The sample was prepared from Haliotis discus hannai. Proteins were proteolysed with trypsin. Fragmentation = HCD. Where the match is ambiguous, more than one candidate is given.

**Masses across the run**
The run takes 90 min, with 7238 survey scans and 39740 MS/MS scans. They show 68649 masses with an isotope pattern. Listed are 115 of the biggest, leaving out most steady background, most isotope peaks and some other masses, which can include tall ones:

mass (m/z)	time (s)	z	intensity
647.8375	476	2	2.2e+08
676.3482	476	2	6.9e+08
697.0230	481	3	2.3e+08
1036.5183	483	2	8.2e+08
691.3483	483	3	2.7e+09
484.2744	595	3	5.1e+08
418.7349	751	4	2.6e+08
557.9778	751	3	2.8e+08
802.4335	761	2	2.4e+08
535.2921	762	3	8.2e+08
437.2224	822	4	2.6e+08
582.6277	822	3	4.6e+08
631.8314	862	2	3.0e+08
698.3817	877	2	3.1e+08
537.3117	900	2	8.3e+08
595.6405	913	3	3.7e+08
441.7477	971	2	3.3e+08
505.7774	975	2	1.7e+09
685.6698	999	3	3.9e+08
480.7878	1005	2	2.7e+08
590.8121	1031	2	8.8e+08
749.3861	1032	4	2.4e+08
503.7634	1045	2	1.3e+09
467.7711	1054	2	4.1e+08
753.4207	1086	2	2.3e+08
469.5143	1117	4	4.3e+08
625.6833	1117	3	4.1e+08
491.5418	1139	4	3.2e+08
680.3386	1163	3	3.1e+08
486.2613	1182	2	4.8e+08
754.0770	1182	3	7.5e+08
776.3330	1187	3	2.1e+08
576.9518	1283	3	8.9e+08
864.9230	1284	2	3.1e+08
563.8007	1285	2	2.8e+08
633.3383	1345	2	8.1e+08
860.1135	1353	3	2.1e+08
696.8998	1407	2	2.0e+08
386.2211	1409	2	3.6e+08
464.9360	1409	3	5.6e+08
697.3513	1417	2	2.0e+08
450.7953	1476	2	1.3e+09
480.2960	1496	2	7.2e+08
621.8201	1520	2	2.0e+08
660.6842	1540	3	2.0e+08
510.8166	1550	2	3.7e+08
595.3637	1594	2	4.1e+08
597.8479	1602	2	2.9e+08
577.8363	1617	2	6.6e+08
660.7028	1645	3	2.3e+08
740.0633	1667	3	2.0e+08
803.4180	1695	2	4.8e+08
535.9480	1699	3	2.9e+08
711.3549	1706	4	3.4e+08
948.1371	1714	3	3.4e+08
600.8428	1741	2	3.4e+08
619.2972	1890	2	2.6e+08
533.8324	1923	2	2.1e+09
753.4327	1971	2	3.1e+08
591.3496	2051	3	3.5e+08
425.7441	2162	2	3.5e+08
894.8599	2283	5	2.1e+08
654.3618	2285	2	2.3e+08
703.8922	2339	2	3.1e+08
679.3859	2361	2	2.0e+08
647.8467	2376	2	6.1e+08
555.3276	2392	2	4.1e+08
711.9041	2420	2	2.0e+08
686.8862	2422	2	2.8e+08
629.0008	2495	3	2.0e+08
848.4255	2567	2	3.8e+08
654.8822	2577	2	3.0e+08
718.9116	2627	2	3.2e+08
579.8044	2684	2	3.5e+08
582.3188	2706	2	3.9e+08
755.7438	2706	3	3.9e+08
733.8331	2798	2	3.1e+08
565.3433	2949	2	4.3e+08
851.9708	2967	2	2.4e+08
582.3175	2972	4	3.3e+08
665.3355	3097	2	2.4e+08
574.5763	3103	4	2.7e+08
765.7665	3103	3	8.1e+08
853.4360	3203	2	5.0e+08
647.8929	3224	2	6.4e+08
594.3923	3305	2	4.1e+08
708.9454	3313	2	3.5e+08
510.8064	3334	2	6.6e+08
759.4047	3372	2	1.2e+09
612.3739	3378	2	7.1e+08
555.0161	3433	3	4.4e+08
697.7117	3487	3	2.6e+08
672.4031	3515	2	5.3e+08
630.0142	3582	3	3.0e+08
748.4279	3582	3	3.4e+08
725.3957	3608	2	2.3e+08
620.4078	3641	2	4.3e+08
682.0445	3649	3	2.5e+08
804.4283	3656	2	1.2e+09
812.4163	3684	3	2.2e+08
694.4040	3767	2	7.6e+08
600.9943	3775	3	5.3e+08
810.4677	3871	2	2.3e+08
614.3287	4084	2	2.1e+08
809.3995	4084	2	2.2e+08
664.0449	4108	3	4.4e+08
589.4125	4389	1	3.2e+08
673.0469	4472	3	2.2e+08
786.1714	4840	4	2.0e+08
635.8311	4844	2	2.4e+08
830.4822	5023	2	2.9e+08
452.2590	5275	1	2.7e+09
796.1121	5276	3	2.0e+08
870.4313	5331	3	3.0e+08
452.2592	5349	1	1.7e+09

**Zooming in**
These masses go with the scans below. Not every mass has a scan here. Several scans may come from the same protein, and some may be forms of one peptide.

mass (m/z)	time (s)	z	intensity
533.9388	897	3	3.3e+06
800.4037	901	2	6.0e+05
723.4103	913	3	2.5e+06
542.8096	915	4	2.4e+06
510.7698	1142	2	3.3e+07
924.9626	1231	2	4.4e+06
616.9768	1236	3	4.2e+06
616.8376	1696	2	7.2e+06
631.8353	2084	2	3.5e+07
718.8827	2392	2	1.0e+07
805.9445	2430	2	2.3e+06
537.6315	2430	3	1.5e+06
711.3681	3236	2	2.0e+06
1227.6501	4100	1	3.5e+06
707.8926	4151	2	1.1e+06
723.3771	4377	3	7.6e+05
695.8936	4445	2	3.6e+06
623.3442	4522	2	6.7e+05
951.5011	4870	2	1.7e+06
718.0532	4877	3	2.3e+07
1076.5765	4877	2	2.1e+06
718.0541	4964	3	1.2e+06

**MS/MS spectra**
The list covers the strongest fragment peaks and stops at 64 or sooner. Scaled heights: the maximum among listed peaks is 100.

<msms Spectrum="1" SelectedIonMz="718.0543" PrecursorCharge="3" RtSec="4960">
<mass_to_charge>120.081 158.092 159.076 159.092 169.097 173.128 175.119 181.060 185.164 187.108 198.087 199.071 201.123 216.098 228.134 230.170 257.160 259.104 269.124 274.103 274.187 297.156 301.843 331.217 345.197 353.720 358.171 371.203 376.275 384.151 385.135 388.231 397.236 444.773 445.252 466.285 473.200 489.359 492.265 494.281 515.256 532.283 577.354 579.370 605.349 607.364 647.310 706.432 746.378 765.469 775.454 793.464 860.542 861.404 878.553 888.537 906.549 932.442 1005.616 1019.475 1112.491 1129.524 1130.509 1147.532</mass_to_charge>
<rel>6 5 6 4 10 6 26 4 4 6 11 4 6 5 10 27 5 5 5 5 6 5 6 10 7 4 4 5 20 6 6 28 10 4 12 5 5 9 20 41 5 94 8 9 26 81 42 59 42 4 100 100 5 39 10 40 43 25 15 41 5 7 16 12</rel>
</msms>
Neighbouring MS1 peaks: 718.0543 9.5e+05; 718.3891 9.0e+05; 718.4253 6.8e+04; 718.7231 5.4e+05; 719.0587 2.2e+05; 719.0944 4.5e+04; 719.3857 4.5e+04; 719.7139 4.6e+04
Peptide: (tmt)-ASGYTFTSYGINWVK(tmt)
Reliability: 90%
Peak labels:
120.081	imm F
159.092	imm W
388.231	y4^2+
444.773	y5^2+
445.252	b3
775.454	y4
888.537	y5

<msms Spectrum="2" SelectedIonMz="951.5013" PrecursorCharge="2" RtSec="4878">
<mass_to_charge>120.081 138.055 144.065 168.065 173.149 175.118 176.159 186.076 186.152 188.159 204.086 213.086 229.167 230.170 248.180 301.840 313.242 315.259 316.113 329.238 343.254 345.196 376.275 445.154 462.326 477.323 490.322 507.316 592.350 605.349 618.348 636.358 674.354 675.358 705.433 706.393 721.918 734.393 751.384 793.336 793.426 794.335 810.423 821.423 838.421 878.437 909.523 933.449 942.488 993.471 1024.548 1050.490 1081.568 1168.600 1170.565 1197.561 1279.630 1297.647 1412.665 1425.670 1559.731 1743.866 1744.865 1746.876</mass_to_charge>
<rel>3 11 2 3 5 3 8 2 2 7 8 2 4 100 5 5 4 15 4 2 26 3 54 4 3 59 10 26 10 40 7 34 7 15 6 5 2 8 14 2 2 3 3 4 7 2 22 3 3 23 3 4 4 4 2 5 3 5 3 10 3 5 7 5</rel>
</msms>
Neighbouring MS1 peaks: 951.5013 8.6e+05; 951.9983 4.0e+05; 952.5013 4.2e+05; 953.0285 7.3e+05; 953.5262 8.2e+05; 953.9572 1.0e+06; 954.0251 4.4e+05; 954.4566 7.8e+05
Peptide: (tmt)-LFDESGDGFLDTK(tmt)
Reliability: 99%
From: Myoinhibitory peptide (A0AAU6WVS5, Haliotis discus)
Peak labels:
120.081	imm F
230.170	intact tag
315.259	a1
343.254	b1
376.275	y1
462.326	a2
477.323	y2
490.322	b2
592.350	y3
605.349	b3
705.433	y4
706.393	a4
734.393	b4
793.426	a5
821.423	b5
878.437	b6
909.523	y6
942.488	parent-H2O^2+
993.471	b7
1024.548	y7
1050.490	b8
1081.568	y8
1168.600	y9
1197.561	b9
1279.630	y10-H2O
1297.647	y10
1412.665	y11
1425.670	b11
1559.731	y12

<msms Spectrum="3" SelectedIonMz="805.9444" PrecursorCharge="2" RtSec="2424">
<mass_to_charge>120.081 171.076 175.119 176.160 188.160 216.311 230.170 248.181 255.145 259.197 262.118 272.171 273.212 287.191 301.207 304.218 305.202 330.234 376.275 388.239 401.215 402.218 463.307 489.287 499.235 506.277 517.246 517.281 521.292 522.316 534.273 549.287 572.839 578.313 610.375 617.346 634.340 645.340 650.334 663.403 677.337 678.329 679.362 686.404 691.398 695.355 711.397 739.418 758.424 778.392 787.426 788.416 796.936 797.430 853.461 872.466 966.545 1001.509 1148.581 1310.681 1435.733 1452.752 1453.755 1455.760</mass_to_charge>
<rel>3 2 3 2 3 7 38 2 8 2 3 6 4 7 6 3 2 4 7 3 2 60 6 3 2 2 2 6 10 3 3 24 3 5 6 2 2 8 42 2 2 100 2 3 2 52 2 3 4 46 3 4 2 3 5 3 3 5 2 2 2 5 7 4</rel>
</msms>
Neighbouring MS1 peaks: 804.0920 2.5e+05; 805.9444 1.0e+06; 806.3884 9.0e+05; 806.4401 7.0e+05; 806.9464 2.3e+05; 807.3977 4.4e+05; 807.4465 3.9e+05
Peptide: (tmt)-ASEQLNEFSK(tmt)
Reliability: 90%
From: Catalase (cat, A0A8K1T1K0, Haliotis discus)
Peak labels:
120.081	imm F
230.170	intact tag
273.212	a1
301.207	b1
376.275	y1
388.239	b2
463.307	y2
489.287	a3
517.281	b3
610.375	y3
617.346	a4
645.340	b4
739.418	y4
758.424	b5
796.936	parent-H2O^2+
797.430	parent-NH3^2+
853.461	y5
872.466	b6
966.545	y6
1001.509	b7
1148.581	b8
1310.681	y9

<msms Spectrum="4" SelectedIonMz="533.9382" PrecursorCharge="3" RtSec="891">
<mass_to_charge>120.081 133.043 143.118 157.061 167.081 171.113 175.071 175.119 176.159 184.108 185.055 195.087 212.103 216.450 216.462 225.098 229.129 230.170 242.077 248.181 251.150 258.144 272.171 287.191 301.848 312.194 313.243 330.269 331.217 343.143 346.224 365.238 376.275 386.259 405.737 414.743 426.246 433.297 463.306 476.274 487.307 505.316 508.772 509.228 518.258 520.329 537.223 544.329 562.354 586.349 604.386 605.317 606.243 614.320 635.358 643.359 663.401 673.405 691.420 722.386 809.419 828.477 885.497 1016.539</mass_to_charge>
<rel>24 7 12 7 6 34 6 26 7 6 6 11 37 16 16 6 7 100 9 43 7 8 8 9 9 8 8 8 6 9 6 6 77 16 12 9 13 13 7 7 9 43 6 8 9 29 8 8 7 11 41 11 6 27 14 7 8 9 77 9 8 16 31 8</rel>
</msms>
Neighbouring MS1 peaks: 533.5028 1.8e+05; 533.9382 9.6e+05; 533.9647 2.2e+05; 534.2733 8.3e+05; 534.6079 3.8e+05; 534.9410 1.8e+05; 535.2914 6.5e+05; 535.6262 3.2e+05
Peptide: LGSDPNMGHSVEK(tmt)
Reliability: 99%
From: Sodium/potassium-transporting ATPase subunit alpha (A0A386IQA3, Haliotis discus)
Peak labels:
143.118	a2
171.113	b2
184.108	PN-CO internal
195.087	GH internal
212.103	PN internal
225.098	HS internal
230.170	intact tag
258.144	b3
343.143	PNM internal
376.275	y1
405.737	y5-H2O^2+
414.743	y5^2+
487.307	y2-H2O
505.316	y2
508.772	y7^2+
537.223	PNMGH internal
604.386	y3
605.317	y9-H2O^2+
614.320	y9^2+
673.405	y4-H2O
691.420	y4
828.477	y5
885.497	y6
1016.539	y7

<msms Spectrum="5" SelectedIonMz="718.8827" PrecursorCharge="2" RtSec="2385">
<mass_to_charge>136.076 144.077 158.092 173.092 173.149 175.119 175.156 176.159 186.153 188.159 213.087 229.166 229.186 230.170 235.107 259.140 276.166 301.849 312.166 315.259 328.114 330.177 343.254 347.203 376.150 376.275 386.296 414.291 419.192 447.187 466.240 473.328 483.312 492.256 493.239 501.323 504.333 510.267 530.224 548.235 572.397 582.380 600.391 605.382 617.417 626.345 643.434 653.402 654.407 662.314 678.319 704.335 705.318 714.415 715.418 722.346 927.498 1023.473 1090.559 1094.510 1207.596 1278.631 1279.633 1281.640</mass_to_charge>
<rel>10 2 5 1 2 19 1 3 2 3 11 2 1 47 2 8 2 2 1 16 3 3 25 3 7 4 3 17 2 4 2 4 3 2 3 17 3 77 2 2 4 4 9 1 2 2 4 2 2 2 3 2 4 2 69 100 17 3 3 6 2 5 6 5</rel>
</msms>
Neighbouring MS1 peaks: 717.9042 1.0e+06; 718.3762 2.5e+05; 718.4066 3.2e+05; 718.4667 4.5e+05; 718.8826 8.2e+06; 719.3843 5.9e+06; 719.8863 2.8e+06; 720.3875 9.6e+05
Peptide: (tmt)-LASVDPDYATR
Reliability: 99%
From: Catalase (cat, A0A8K1T1K0, Haliotis discus)
Peak labels:
136.076	imm Y
158.092	y1-NH3
173.092	AT internal
175.119	y1
213.087	DP internal
230.170	intact tag
235.107	YA internal
259.140	y2-NH3
276.166	y2
315.259	a1
328.114	DPD internal
330.177	y3-NH3
343.254	b1
347.203	y3
376.150	PDY internal
386.296	a2
414.291	b2
419.192	y7^2+
447.187	PDYA internal
473.328	a3
483.312	b3-H2O
492.256	y4-H2O
493.239	y4-NH3
501.323	b3
510.267	y4
548.235	PDYAT internal
572.397	a4
582.380	b4-H2O
600.391	b4
704.335	y6-H2O
705.318	y6-NH3
715.418	b5
722.346	y6
927.498	b7
1023.473	y9
1090.559	b8
1094.510	y10

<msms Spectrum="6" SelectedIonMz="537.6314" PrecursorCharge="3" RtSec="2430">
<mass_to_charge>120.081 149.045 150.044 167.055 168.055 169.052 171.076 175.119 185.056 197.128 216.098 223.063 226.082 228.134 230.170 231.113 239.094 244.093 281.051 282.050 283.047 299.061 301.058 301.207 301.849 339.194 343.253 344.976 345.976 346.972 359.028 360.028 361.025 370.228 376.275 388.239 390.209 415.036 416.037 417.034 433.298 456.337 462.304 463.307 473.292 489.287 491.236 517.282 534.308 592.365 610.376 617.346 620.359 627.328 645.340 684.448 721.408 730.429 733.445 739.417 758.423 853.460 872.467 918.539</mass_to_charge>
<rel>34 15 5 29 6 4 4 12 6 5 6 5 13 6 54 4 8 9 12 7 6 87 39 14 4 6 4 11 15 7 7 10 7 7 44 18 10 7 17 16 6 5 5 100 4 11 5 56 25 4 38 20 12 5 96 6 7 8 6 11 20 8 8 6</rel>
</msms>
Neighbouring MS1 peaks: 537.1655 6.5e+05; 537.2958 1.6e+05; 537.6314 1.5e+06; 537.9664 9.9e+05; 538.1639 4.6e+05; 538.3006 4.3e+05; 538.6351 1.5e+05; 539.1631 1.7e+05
Same neutral mass as scan 3, in a different charge state and at about the same time. The peaks in common include that scan's b4, b5, b6, y1, y2, y3, y4 and y5.
Peptide: (tmt)-ASEQLNEFSK(tmt)
Reliability: 99%
From: Catalase (cat, A0A8K1T1K0, Haliotis discus)
Peak labels:
120.081	imm F
216.098	NE-CO internal
226.082	NE-H2O internal
228.134	LN internal
230.170	intact tag
244.093	NE internal
301.207	b1
370.228	b2-H2O
376.275	y1
388.239	b2
463.307	y2
489.287	a3
517.282	b3
592.365	y3-H2O
610.376	y3
617.346	a4
627.328	b4-H2O
645.340	b4
721.408	y4-H2O
730.429	a5
739.417	y4
758.423	b5
853.460	y5
872.467	b6

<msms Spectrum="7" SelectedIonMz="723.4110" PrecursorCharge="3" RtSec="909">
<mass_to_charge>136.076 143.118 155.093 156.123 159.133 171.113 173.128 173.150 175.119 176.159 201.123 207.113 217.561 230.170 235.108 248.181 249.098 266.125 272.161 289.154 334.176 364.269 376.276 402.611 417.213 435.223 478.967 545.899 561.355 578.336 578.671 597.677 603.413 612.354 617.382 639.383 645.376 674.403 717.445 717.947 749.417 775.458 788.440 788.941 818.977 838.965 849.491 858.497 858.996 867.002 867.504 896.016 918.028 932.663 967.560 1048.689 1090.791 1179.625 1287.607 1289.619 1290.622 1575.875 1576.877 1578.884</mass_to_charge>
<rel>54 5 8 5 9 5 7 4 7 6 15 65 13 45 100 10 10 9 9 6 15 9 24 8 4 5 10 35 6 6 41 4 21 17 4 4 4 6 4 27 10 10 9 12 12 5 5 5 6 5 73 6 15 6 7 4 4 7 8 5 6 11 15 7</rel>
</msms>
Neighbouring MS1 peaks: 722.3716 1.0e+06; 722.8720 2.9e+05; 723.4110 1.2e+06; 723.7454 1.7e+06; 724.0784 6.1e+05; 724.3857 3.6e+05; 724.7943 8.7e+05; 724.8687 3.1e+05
Peptide: YAVTPSDNDDK(tmt)K(tmt)K(tmt)
Reliability: 99%
From: Sodium/potassium-transporting ATPase subunit alpha (A0A386IQA3, Haliotis discus)
Peak labels:
136.076	imm Y
143.118	AV-CO internal
171.113	AV internal
173.128	VT-CO internal
201.123	VT internal
207.113	a2
230.170	intact tag
235.108	b2
272.161	AVT internal
334.176	b3
376.276	y1
417.213	b4-H2O
435.223	b4
545.899	y3^2+
603.413	y4^2+
612.354	y10^3+
645.376	y11^3+
717.947	y6^2+
775.458	y7^2+
818.977	y8^2+
858.497	y9-H2O^2+
858.996	y9-NH3^2+
867.504	y9^2+
918.028	y10^2+
967.560	y11^2+
1090.791	y3

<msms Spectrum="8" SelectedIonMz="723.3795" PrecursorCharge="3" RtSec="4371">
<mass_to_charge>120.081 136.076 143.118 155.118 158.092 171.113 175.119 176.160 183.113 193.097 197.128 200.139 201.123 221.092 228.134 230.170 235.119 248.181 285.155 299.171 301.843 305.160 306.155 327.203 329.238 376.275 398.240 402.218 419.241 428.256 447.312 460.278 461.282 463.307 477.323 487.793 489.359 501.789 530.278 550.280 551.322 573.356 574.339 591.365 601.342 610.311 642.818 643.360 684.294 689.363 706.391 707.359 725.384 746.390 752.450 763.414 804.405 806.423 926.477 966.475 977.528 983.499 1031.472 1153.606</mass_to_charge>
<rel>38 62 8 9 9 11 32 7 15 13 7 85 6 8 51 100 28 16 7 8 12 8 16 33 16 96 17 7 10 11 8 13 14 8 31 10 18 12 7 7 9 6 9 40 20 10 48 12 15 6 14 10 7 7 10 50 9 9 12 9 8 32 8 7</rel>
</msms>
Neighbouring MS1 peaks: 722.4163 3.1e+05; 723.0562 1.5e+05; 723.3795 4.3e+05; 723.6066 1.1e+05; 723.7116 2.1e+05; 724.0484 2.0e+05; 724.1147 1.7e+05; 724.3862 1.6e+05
Peptide: NIVAVGAGFADGLGYGDNTK(tmt)
Reliability: 99%
From: Glycerol-3-phosphate dehydrogenase [NAD(+)] (Gpdc2, A0A4Y1XUI4, Haliotis discus)
Peak labels:
120.081	imm F
136.076	imm Y
143.118	VA-CO internal
171.113	VA internal
193.097	GY-CO internal
200.139	a2
221.092	GY internal
228.134	b2
230.170	intact tag
285.155	VGAG internal
299.171	AVGA internal
327.203	b3
376.275	y1
398.240	b4
477.323	y2
573.356	y3-H2O
574.339	y3-NH3
591.365	y3
689.363	y4-NH3
706.391	y4
746.390	y5-NH3
763.414	y5
926.477	y6
966.475	y7-NH3
983.499	y7
1153.606	y9

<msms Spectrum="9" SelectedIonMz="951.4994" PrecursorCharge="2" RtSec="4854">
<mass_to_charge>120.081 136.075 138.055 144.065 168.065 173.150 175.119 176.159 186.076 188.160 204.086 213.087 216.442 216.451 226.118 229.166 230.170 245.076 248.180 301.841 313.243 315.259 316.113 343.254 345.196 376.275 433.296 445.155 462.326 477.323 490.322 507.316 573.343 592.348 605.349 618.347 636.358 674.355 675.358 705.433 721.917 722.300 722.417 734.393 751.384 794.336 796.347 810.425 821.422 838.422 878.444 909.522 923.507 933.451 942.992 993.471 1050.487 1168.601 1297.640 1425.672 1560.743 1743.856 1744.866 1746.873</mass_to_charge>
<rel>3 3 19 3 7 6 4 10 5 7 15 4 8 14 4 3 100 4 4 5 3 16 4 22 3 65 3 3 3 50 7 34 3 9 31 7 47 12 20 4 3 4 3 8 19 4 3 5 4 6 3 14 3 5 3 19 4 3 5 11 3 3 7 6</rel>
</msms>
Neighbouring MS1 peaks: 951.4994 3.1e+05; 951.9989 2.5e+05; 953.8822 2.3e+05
Same precursor as scan 2 and at about the same time. Recurring here: that scan's b11, y1, y2, y3, y4, y6, y9 and y10.
Peptide: (tmt)-LFDESGDGFLDTK(tmt)
Reliability: 99%
From: Myoinhibitory peptide (A0AAU6WVS5, Haliotis discus)
Peak labels:
120.081	imm F
230.170	intact tag
315.259	a1
343.254	b1
376.275	y1
462.326	a2
477.323	y2
490.322	b2
592.348	y3
605.349	b3
705.433	y4
734.393	b4
821.422	b5
878.444	b6
909.522	y6
993.471	b7
1050.487	b8
1168.601	y9
1297.640	y10
1425.672	b11

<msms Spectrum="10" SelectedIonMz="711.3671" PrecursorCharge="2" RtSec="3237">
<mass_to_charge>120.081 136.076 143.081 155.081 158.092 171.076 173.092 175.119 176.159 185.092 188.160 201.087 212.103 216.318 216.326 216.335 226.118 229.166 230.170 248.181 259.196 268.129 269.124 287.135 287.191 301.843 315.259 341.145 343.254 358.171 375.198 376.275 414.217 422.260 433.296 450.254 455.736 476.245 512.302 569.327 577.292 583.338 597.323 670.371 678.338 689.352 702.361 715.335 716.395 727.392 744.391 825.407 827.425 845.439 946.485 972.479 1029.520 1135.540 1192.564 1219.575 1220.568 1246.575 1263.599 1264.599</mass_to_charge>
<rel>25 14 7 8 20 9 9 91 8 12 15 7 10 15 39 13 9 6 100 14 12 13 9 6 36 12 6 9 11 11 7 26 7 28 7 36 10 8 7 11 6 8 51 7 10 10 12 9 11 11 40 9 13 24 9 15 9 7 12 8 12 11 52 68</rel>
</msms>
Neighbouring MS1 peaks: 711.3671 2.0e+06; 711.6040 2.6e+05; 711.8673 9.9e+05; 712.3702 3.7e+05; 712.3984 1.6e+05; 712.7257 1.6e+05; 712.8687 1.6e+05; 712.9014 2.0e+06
Peptide: (tmt)-GYFFTTTAER
Reliability: 75%
Peak labels:
120.081	imm F
136.076	imm Y
155.081	TA-H2O internal
158.092	y1-NH3
173.092	TA internal
175.119	y1
201.087	AE internal
230.170	intact tag
259.196	a1
287.135	y2-NH3
287.191	b1
358.171	y3-NH3
375.198	y3
422.260	a2
450.254	b2
476.245	y4
569.327	a3
577.292	y5
597.323	b3
678.338	y6
702.361	parent-H2O^2+
716.395	a4
744.391	b4
825.407	y7
827.425	b5-H2O
845.439	b5
946.485	b6
972.479	y8
1029.520	b7-H2O
1135.540	y9

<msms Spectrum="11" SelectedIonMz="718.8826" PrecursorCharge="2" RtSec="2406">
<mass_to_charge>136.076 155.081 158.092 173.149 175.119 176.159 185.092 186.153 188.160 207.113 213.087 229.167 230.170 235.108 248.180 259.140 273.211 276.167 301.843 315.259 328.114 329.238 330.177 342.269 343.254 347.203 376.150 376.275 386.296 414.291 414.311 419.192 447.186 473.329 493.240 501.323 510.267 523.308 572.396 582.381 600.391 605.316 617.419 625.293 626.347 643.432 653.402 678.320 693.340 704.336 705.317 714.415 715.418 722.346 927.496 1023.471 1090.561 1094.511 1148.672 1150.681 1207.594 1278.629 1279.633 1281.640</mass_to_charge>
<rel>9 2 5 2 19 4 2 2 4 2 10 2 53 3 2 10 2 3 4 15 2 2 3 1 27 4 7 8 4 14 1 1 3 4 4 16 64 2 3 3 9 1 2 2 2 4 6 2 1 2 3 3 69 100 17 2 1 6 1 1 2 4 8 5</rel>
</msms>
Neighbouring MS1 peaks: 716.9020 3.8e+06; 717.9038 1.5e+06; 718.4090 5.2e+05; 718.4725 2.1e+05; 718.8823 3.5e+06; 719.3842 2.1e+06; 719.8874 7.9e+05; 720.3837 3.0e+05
Same precursor as scan 5 and at about the same time. Shared peaks include scan 5's y1, y2, y3, y4, y6, y7^2+, y9 and y10.
Peptide: (tmt)-LASVDPDYATR
Reliability: 99%
From: Catalase (cat, A0A8K1T1K0, Haliotis discus)
Peak labels:
136.076	imm Y
158.092	y1-NH3
175.119	y1
185.092	DP-CO internal
207.113	YA-CO internal
213.087	DP internal
230.170	intact tag
235.108	YA internal
259.140	y2-NH3
276.167	y2
315.259	a1
328.114	DPD internal
330.177	y3-NH3
343.254	b1
347.203	y3
376.150	PDY internal
386.296	a2
414.291	b2
419.192	y7^2+
447.186	PDYA internal
473.329	a3
493.240	y4-NH3
501.323	b3
510.267	y4
572.396	a4
582.381	b4-H2O
600.391	b4
625.293	y5
704.336	y6-H2O
705.317	y6-NH3
715.418	b5
722.346	y6
927.496	b7
1023.471	y9
1090.561	b8
1094.511	y10

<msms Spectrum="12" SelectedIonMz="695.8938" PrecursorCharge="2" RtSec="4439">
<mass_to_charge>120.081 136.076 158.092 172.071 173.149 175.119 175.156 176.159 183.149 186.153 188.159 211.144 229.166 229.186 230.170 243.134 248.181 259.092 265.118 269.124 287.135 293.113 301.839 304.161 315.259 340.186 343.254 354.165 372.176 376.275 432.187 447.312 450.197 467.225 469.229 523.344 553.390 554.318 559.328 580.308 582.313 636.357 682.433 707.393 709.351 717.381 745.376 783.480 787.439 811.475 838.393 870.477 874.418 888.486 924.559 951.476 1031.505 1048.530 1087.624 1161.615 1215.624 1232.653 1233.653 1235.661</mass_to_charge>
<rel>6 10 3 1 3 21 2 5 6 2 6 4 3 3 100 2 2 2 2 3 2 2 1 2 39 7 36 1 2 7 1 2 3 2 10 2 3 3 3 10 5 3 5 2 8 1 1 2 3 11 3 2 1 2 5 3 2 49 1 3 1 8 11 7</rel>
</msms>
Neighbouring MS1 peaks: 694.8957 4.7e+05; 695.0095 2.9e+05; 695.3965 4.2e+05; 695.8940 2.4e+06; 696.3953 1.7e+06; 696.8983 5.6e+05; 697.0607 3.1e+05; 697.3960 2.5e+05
Peptide: (tmt)-IPLEELYER
Reliability: 99%
From: Sodium/potassium-transporting ATPase subunit alpha (A0A386IQA3, Haliotis discus)
Peak labels:
136.076	imm Y
158.092	y1-NH3
175.119	y1
183.149	PL-CO internal
211.144	PL internal
230.170	intact tag
243.134	LE internal
259.092	EE internal
265.118	YE-CO internal
287.135	y2-NH3
293.113	YE internal
304.161	y2
315.259	a1
340.186	PLE internal
343.254	b1
354.165	LEE-H2O internal
372.176	LEE internal
450.197	y3-NH3
467.225	y3
469.229	PLEE internal
553.390	b3
580.308	y4
582.313	PLEEL internal
682.433	b4
709.351	y5
745.376	PLEELY internal
783.480	a5
811.475	b5
838.393	y6
924.559	b6
951.476	y7
1031.505	y8-NH3
1048.530	y8
1087.624	b7

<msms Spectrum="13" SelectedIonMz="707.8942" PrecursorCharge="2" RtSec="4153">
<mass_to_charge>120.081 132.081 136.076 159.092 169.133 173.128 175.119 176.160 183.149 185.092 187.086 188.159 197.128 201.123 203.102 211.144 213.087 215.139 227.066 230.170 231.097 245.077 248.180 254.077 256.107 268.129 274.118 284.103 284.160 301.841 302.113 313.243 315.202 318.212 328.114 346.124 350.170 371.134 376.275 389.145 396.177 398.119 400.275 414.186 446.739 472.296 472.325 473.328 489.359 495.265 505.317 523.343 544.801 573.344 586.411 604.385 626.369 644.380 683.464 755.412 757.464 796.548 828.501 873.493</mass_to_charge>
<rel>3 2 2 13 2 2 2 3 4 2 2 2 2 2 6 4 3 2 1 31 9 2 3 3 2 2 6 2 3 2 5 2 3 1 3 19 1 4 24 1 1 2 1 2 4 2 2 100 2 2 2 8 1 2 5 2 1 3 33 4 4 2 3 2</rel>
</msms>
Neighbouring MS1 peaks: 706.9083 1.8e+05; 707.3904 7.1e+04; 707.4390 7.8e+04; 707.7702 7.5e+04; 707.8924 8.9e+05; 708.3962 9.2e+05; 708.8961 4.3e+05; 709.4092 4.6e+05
Peptide: TEDWSIPLPK(tmt)
Reliability: 99%
From: RNA helicase (PL10, A0AAU7PER0, Haliotis discus)
Peak labels:
159.092	imm W
173.128	SI-CO internal
183.149	IP-CO internal
201.123	SI internal
203.102	a2
211.144	IP internal
213.087	b2-H2O
227.066	ED-H2O internal
230.170	intact tag
231.097	b2
245.077	ED internal
256.107	WS-H2O internal
274.118	WS internal
302.113	DW internal
328.114	b3-H2O
346.124	b3
371.134	DWS-H2O internal
376.275	y1
389.145	DWS internal
473.328	y2
586.411	y3
683.464	y4
796.548	y5

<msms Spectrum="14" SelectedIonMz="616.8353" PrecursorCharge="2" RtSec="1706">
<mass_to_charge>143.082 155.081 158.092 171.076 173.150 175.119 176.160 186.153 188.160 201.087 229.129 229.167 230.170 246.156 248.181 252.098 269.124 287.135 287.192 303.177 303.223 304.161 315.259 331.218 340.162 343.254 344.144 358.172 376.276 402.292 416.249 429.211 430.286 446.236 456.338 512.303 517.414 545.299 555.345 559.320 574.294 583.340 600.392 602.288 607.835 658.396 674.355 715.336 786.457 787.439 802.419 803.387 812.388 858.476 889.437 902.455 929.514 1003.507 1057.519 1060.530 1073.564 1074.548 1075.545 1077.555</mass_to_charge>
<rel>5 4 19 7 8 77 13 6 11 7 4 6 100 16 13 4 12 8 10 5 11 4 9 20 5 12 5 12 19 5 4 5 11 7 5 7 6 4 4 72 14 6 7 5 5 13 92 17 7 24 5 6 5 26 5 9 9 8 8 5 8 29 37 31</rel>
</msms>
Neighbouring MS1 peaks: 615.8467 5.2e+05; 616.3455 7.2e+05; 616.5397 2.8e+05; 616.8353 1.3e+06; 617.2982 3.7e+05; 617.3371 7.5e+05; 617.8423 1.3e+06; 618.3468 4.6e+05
Peptide: (tmt)-TVEDIAAER
Reliability: 90%
From: Sodium/potassium-transporting ATPase subunit alpha (A0A386IQA3, Haliotis discus)
Peak labels:
143.082	AA internal
158.092	y1-NH3
175.119	y1
201.087	AE internal
230.170	intact tag
287.135	y2-NH3
303.223	a1
304.161	y2
331.218	b1
344.144	VED internal
358.172	y3-NH3
402.292	a2
429.211	y4-NH3
430.286	b2
446.236	y4
607.835	parent-H2O^2+
674.355	b4
787.439	b5
803.387	y7
858.476	b6
902.455	y8
929.514	b7

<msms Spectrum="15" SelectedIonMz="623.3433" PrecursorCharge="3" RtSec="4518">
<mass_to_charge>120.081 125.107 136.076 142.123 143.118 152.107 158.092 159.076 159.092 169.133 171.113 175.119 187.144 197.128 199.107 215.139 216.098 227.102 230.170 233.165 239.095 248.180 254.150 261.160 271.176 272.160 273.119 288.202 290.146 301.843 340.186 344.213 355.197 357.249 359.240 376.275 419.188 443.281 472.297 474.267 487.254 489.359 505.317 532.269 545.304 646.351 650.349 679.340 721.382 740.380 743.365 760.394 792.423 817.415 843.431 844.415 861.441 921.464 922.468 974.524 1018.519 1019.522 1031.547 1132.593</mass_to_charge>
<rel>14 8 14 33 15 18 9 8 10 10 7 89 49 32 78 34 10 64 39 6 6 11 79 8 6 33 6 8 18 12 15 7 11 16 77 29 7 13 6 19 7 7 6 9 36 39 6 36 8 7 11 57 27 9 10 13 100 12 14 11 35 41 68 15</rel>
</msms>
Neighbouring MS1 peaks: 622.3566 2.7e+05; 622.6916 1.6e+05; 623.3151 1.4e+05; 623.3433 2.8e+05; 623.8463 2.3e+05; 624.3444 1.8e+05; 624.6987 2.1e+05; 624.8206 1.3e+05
Peptide: (tmt)-EVSTNTAMIQTSK(tmt)
Reliability: 30%
Peak labels:
359.240	y1-NH3
376.275	y1
545.304	b3
646.351	b4
743.365	b5-NH3
760.394	b5
843.431	b6-H2O
844.415	b6-NH3
861.441	b6

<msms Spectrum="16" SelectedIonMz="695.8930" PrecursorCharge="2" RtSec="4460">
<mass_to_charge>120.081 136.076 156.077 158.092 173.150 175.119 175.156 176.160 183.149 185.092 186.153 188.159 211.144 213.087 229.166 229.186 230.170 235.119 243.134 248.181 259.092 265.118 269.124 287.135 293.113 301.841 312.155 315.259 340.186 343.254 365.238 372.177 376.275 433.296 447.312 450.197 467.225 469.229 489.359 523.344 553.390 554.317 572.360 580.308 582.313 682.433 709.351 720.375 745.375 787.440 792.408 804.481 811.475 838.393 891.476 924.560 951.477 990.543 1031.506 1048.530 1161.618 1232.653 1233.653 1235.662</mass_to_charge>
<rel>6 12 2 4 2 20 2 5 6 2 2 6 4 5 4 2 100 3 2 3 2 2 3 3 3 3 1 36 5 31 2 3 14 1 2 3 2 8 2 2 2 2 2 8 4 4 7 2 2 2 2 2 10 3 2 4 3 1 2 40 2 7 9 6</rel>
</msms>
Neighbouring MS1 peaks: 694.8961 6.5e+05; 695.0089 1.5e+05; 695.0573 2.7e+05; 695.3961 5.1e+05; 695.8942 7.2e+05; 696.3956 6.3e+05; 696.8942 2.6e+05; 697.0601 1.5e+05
The same precursor as scan 12 and at about the same time. The peaks in common include scan 12's b6, y1, y3, y4, y5, y6, y7 and y8.
Peptide: (tmt)-IPLEELYER
Reliability: 99%
From: Sodium/potassium-transporting ATPase subunit alpha (A0A386IQA3, Haliotis discus)
Peak labels:
136.076	imm Y
158.092	y1-NH3
175.119	y1
183.149	PL-CO internal
211.144	PL internal
230.170	intact tag
243.134	LE internal
259.092	EE internal
265.118	YE-CO internal
287.135	y2-NH3
293.113	YE internal
315.259	a1
340.186	PLE internal
343.254	b1
372.177	LEE internal
450.197	y3-NH3
467.225	y3
469.229	PLEE internal
553.390	b3
580.308	y4
582.313	PLEEL internal
682.433	b4
709.351	y5
745.375	PLEELY internal
811.475	b5
838.393	y6
924.560	b6
951.477	y7
1031.506	y8-NH3
1048.530	y8

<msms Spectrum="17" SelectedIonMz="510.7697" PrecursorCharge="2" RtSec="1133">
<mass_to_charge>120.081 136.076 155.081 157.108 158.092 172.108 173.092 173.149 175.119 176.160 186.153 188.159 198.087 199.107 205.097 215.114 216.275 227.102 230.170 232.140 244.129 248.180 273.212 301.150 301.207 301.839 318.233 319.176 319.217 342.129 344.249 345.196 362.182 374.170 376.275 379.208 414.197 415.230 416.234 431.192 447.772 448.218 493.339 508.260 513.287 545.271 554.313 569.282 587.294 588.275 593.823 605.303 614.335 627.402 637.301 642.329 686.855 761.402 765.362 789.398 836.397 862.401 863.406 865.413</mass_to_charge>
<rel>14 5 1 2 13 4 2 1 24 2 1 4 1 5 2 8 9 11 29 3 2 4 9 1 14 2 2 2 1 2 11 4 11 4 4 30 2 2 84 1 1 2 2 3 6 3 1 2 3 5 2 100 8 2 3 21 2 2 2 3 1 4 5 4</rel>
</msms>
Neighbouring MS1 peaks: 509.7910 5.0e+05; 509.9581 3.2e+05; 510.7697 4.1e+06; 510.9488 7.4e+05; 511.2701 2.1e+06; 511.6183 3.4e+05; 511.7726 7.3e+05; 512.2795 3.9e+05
Peptide: (tmt)-ADPEFGR
Reliability: 99%
From: Catalase (cat, A0A8K1T1K0, Haliotis discus)
Peak labels:
120.081	imm F
157.108	y1-H2O
158.092	y1-NH3
175.119	y1
199.107	PE-CO internal
205.097	FG internal
215.114	y2-NH3
227.102	PE internal
230.170	intact tag
232.140	y2
273.212	a1
301.207	b1
342.129	DPE internal
362.182	y3-NH3
374.170	PEF internal
379.208	y3
416.234	b2
431.192	PEFG internal
513.287	b3
587.294	y5-H2O
588.275	y5-NH3
605.303	y5
614.335	a4
642.329	b4
761.402	a5
789.398	b5

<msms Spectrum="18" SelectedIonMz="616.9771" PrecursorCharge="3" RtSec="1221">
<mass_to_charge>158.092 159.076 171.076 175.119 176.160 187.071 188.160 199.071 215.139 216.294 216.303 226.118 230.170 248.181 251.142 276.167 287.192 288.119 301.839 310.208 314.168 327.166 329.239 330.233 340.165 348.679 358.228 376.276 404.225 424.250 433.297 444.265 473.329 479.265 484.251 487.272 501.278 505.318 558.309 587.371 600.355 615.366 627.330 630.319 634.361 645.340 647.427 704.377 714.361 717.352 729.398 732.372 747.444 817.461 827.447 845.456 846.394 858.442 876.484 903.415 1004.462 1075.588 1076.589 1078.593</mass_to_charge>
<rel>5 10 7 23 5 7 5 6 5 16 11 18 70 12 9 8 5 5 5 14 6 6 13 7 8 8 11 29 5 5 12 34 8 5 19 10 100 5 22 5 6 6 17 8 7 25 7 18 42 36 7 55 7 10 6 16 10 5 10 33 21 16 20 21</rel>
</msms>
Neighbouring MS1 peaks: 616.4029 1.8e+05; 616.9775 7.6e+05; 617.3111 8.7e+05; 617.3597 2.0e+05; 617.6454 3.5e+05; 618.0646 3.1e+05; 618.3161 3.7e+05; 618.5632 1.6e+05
Peptide: (tmt)-VDNSSLTGESEPQTR
Reliability: 99%
From: Sodium/potassium-transporting ATPase subunit alpha (A0A386IQA3, Haliotis discus)
Peak labels:
158.092	y1-NH3
159.076	TG internal
175.119	y1
187.071	GE internal
215.139	LT internal
226.118	PQ internal
230.170	intact tag
251.142	y4^2+
276.167	y2
288.119	TGE internal
327.166	PQT internal
329.239	b1
404.225	y3
444.265	b2
484.251	y4-NH3
501.278	y4
558.309	b3
627.330	b4-H2O
630.319	y5
645.340	b4
704.377	a5
714.361	b5-H2O
717.352	y6
732.372	b5
817.461	a6
827.447	b6-H2O
845.456	b6
846.394	y7
903.415	y8
1004.462	y9

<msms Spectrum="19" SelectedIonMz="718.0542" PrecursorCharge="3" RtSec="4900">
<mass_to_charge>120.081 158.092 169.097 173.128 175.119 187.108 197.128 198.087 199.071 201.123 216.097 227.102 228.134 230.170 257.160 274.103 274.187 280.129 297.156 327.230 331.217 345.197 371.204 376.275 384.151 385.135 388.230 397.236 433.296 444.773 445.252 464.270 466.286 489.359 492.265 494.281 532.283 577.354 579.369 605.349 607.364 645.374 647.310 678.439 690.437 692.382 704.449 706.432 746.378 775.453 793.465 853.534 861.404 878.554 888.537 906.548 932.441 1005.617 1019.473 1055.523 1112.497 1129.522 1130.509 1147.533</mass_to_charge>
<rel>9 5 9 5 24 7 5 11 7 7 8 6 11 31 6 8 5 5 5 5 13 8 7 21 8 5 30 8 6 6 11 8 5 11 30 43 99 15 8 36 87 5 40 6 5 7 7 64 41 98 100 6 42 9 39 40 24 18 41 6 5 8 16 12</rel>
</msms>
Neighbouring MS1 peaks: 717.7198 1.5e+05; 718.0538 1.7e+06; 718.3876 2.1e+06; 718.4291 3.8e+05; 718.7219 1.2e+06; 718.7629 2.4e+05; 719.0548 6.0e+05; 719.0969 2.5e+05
The same precursor as scan 1. The peaks in common include scan 1's b3, y4, y4^2+, y5 and y5^2+.
Peptide: (tmt)-ASGYTFTSYGINWVK(tmt)
Reliability: 90%
Peak labels:
120.081	imm F
376.275	y1
388.230	y4^2+
444.773	y5^2+
445.252	b3
775.453	y4
888.537	y5

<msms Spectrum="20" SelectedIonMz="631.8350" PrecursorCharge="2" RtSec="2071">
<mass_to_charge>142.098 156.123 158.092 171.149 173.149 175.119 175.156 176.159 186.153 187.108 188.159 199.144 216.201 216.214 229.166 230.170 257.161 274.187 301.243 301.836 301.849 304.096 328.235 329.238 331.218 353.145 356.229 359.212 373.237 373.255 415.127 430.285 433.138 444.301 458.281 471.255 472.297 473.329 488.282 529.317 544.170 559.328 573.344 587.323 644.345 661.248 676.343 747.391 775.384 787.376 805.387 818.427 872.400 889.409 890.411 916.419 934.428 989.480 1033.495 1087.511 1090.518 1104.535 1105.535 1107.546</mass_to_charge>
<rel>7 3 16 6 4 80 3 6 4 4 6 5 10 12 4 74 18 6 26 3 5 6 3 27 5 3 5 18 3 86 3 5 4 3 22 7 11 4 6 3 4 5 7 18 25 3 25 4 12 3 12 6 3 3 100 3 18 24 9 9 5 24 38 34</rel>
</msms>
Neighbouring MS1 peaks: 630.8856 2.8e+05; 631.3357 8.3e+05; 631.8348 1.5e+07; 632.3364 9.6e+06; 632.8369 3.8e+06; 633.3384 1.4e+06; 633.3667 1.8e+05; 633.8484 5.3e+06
Peptide: (tmt)-VEEGMDVVR
Reliability: 99%
From: Peptidyl-prolyl cis-trans isomerase (PPIB, A0A0H4Q136, Haliotis discus)
Peak labels:
158.092	y1-NH3
171.149	VV-CO internal
175.119	y1
199.144	VV internal
230.170	intact tag
257.161	y2-NH3
274.187	y2
301.243	a1
304.096	GMD internal
329.238	b1
356.229	y3-NH3
373.255	y3
430.285	a2
433.138	EGMD internal
458.281	b2
471.255	y4-NH3
488.282	y4
559.328	a3
587.323	b3
644.345	b4
676.343	y6
747.391	a5
775.384	b5
787.376	y7-H2O
805.387	y7
872.400	b6-H2O
890.411	b6
916.419	y8-H2O
934.428	y8
989.480	b7

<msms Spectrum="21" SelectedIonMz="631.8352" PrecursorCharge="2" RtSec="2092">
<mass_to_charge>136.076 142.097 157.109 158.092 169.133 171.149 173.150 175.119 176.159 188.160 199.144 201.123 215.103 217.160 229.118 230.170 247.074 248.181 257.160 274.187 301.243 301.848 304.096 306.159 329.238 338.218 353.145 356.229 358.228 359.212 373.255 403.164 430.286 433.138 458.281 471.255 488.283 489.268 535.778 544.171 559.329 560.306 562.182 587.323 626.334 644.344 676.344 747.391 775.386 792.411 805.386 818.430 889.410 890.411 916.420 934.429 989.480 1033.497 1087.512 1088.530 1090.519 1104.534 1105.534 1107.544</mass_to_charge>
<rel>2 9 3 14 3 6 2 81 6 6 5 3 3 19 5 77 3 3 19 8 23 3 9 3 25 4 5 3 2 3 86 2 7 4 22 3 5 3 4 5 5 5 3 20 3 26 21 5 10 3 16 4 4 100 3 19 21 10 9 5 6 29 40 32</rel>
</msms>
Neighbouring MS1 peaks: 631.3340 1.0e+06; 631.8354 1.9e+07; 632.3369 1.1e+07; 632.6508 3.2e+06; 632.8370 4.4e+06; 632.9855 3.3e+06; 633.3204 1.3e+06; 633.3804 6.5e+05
The same precursor as scan 20 and at about the same time. The peaks in common include scan 20's b7, y1, y2, y3, y4, y6, y7 and y8.
Peptide: (tmt)-VEEGMDVVR
Reliability: 99%
From: Peptidyl-prolyl cis-trans isomerase (PPIB, A0A0H4Q136, Haliotis discus)
Peak labels:
157.109	y1-H2O
158.092	y1-NH3
171.149	VV-CO internal
175.119	y1
199.144	VV internal
215.103	DV internal
230.170	intact tag
247.074	MD internal
257.160	y2-NH3
274.187	y2
301.243	a1
304.096	GMD internal
329.238	b1
356.229	y3-NH3
373.255	y3
403.164	GMDV internal
430.286	a2
433.138	EGMD internal
458.281	b2
471.255	y4-NH3
488.283	y4
559.329	a3
587.323	b3
626.334	b4-H2O
644.344	b4
676.344	y6
747.391	a5
775.386	b5
805.386	y7
890.411	b6
916.420	y8-H2O
934.429	y8
989.480	b7

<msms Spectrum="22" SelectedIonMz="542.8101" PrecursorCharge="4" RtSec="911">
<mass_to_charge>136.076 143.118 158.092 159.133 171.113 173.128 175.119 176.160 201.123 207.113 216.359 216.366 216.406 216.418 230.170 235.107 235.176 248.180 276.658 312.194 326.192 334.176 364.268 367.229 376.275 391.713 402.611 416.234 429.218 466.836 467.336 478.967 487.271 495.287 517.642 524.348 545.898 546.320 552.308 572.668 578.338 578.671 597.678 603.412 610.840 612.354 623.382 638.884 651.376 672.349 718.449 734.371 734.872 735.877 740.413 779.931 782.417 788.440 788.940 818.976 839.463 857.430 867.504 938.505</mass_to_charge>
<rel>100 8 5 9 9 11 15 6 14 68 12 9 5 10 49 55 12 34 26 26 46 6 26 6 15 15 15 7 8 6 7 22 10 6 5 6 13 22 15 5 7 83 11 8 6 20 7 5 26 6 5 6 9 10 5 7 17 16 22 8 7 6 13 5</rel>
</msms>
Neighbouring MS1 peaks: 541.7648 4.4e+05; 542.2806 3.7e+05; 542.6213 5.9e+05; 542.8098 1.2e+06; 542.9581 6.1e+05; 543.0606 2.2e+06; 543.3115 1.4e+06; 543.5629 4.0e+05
The same neutral mass as scan 7, in a different charge state and at about the same time. The peaks in common include scan 7's b2, b3, y1, y3^2+, y4^2+, y8^2+, y9^2+ and y10^3+.
Peptide: YAVTPSDNDDK(tmt)K(tmt)K(tmt)
Reliability: 99%
From: Sodium/potassium-transporting ATPase subunit alpha (A0A386IQA3, Haliotis discus)
Peak labels:
136.076	imm Y
143.118	AV-CO internal
171.113	AV internal
173.128	VT-CO internal
201.123	VT internal
207.113	a2
230.170	intact tag
235.107	b2
334.176	b3
364.268	y3^3+
376.275	y1
402.611	y4^3+
478.967	y6^3+
545.898	y3^2+
546.320	y8^3+
578.671	y9^3+
603.412	y4^2+
612.354	y10^3+
818.976	y8^2+
867.504	y9^2+

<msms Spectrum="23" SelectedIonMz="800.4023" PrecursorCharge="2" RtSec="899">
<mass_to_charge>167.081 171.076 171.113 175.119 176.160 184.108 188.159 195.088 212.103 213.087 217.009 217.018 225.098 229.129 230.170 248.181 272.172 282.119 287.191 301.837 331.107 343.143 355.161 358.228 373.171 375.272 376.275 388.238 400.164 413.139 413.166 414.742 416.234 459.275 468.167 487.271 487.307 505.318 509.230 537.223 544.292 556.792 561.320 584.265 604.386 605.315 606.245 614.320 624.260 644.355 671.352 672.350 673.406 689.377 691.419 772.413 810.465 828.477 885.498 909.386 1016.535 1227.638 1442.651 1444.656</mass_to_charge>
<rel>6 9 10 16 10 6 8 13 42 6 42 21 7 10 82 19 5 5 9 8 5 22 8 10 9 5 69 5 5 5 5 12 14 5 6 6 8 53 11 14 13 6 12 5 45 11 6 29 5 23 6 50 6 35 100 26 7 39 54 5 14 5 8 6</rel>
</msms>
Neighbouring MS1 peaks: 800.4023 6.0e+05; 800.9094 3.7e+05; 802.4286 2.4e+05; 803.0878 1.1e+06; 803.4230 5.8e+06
Same neutral mass as scan 4, at another charge and at about the same time. Shared peaks include scan 4's y1, y2, y3, y4, y5, y6, y7 and y9^2+.
Peptide: LGSDPNMGHSVEK(tmt)
Reliability: 99%
From: Sodium/potassium-transporting ATPase subunit alpha (A0A386IQA3, Haliotis discus)
Peak labels:
171.113	b2
184.108	PN-CO internal
195.088	GH internal
212.103	PN internal
213.087	DP internal
225.098	HS internal
230.170	intact tag
282.119	GHS internal
343.143	PNM internal
355.161	b4-H2O
373.171	b4
376.275	y1
400.164	PNMG internal
487.307	y2-H2O
505.318	y2
537.223	PNMGH internal
556.792	y8-H2O^2+
584.265	b6
604.386	y3
605.315	y9-H2O^2+
614.320	y9^2+
624.260	PNMGHS internal
673.406	y4-H2O
691.419	y4
810.465	y5-H2O
828.477	y5
885.498	y6
909.386	b9
1016.535	y7
1227.638	y9

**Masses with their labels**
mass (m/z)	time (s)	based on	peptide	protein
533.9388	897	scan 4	LGSDPNMGHSVEK(tmt)	Sodium/potassium-transporting ATPase subunit alpha (A0A386IQA3)
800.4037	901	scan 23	LGSDPNMGHSVEK(tmt)	Sodium/potassium-transporting ATPase subunit alpha (A0A386IQA3)
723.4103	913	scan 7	YAVTPSDNDDK(tmt)K(tmt)K(tmt)	Sodium/potassium-transporting ATPase subunit alpha (A0A386IQA3)
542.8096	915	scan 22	YAVTPSDNDDK(tmt)K(tmt)K(tmt)	Sodium/potassium-transporting ATPase subunit alpha (A0A386IQA3)
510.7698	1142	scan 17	(tmt)-ADPEFGR	cat
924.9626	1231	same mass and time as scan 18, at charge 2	(tmt)-VDNSSLTGESEPQTR	Sodium/potassium-transporting ATPase subunit alpha (A0A386IQA3)
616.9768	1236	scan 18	(tmt)-VDNSSLTGESEPQTR	Sodium/potassium-transporting ATPase subunit alpha (A0A386IQA3)
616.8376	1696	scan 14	(tmt)-TVEDIAAER	Sodium/potassium-transporting ATPase subunit alpha (A0A386IQA3)
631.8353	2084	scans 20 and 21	(tmt)-VEEGMDVVR	PPIB
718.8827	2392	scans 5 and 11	(tmt)-LASVDPDYATR	cat
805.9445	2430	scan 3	(tmt)-ASEQLNEFSK(tmt)	cat
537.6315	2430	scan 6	(tmt)-ASEQLNEFSK(tmt)	cat
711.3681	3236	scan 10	(tmt)-GYFFTTTAER (uncertain)	-
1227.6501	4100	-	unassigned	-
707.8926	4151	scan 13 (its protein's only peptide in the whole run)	TEDWSIPLPK(tmt)	PL10 (rests on one peptide)
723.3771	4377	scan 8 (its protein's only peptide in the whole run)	NIVAVGAGFADGLGYGDNTK(tmt)	Gpdc2 (rests on one peptide)
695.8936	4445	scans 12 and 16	(tmt)-IPLEELYER	Sodium/potassium-transporting ATPase subunit alpha (A0A386IQA3)
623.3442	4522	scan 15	(tmt)-EVSTNTAMIQTSK(tmt) (only a guess)	-
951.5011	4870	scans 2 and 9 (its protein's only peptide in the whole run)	(tmt)-LFDESGDGFLDTK(tmt)	Myoinhibitory peptide (A0AAU6WVS5) (rests on one peptide)
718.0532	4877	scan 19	(tmt)-ASGYTFTSYGINWVK(tmt)	-
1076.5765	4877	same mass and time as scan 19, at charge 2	(tmt)-ASGYTFTSYGINWVK(tmt)	-
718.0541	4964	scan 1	(tmt)-ASGYTFTSYGINWVK(tmt)	-

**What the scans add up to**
- Scans 3, 5, 6, 11 and 17: 3 peptides of Catalase (cat, A0A8K1T1K0, Haliotis discus). These scans cover residues 7-16, 250-260 and 482-488 of its 501 residues.
- Scans 4, 7, 12, 14, 16, 18, 22 and 23: 5 peptides of Sodium/potassium-transporting ATPase subunit alpha (A0A386IQA3, Haliotis discus). These scans cover residues 19-31, 55-76, 222-236 and 649-657 of its 1032 residues.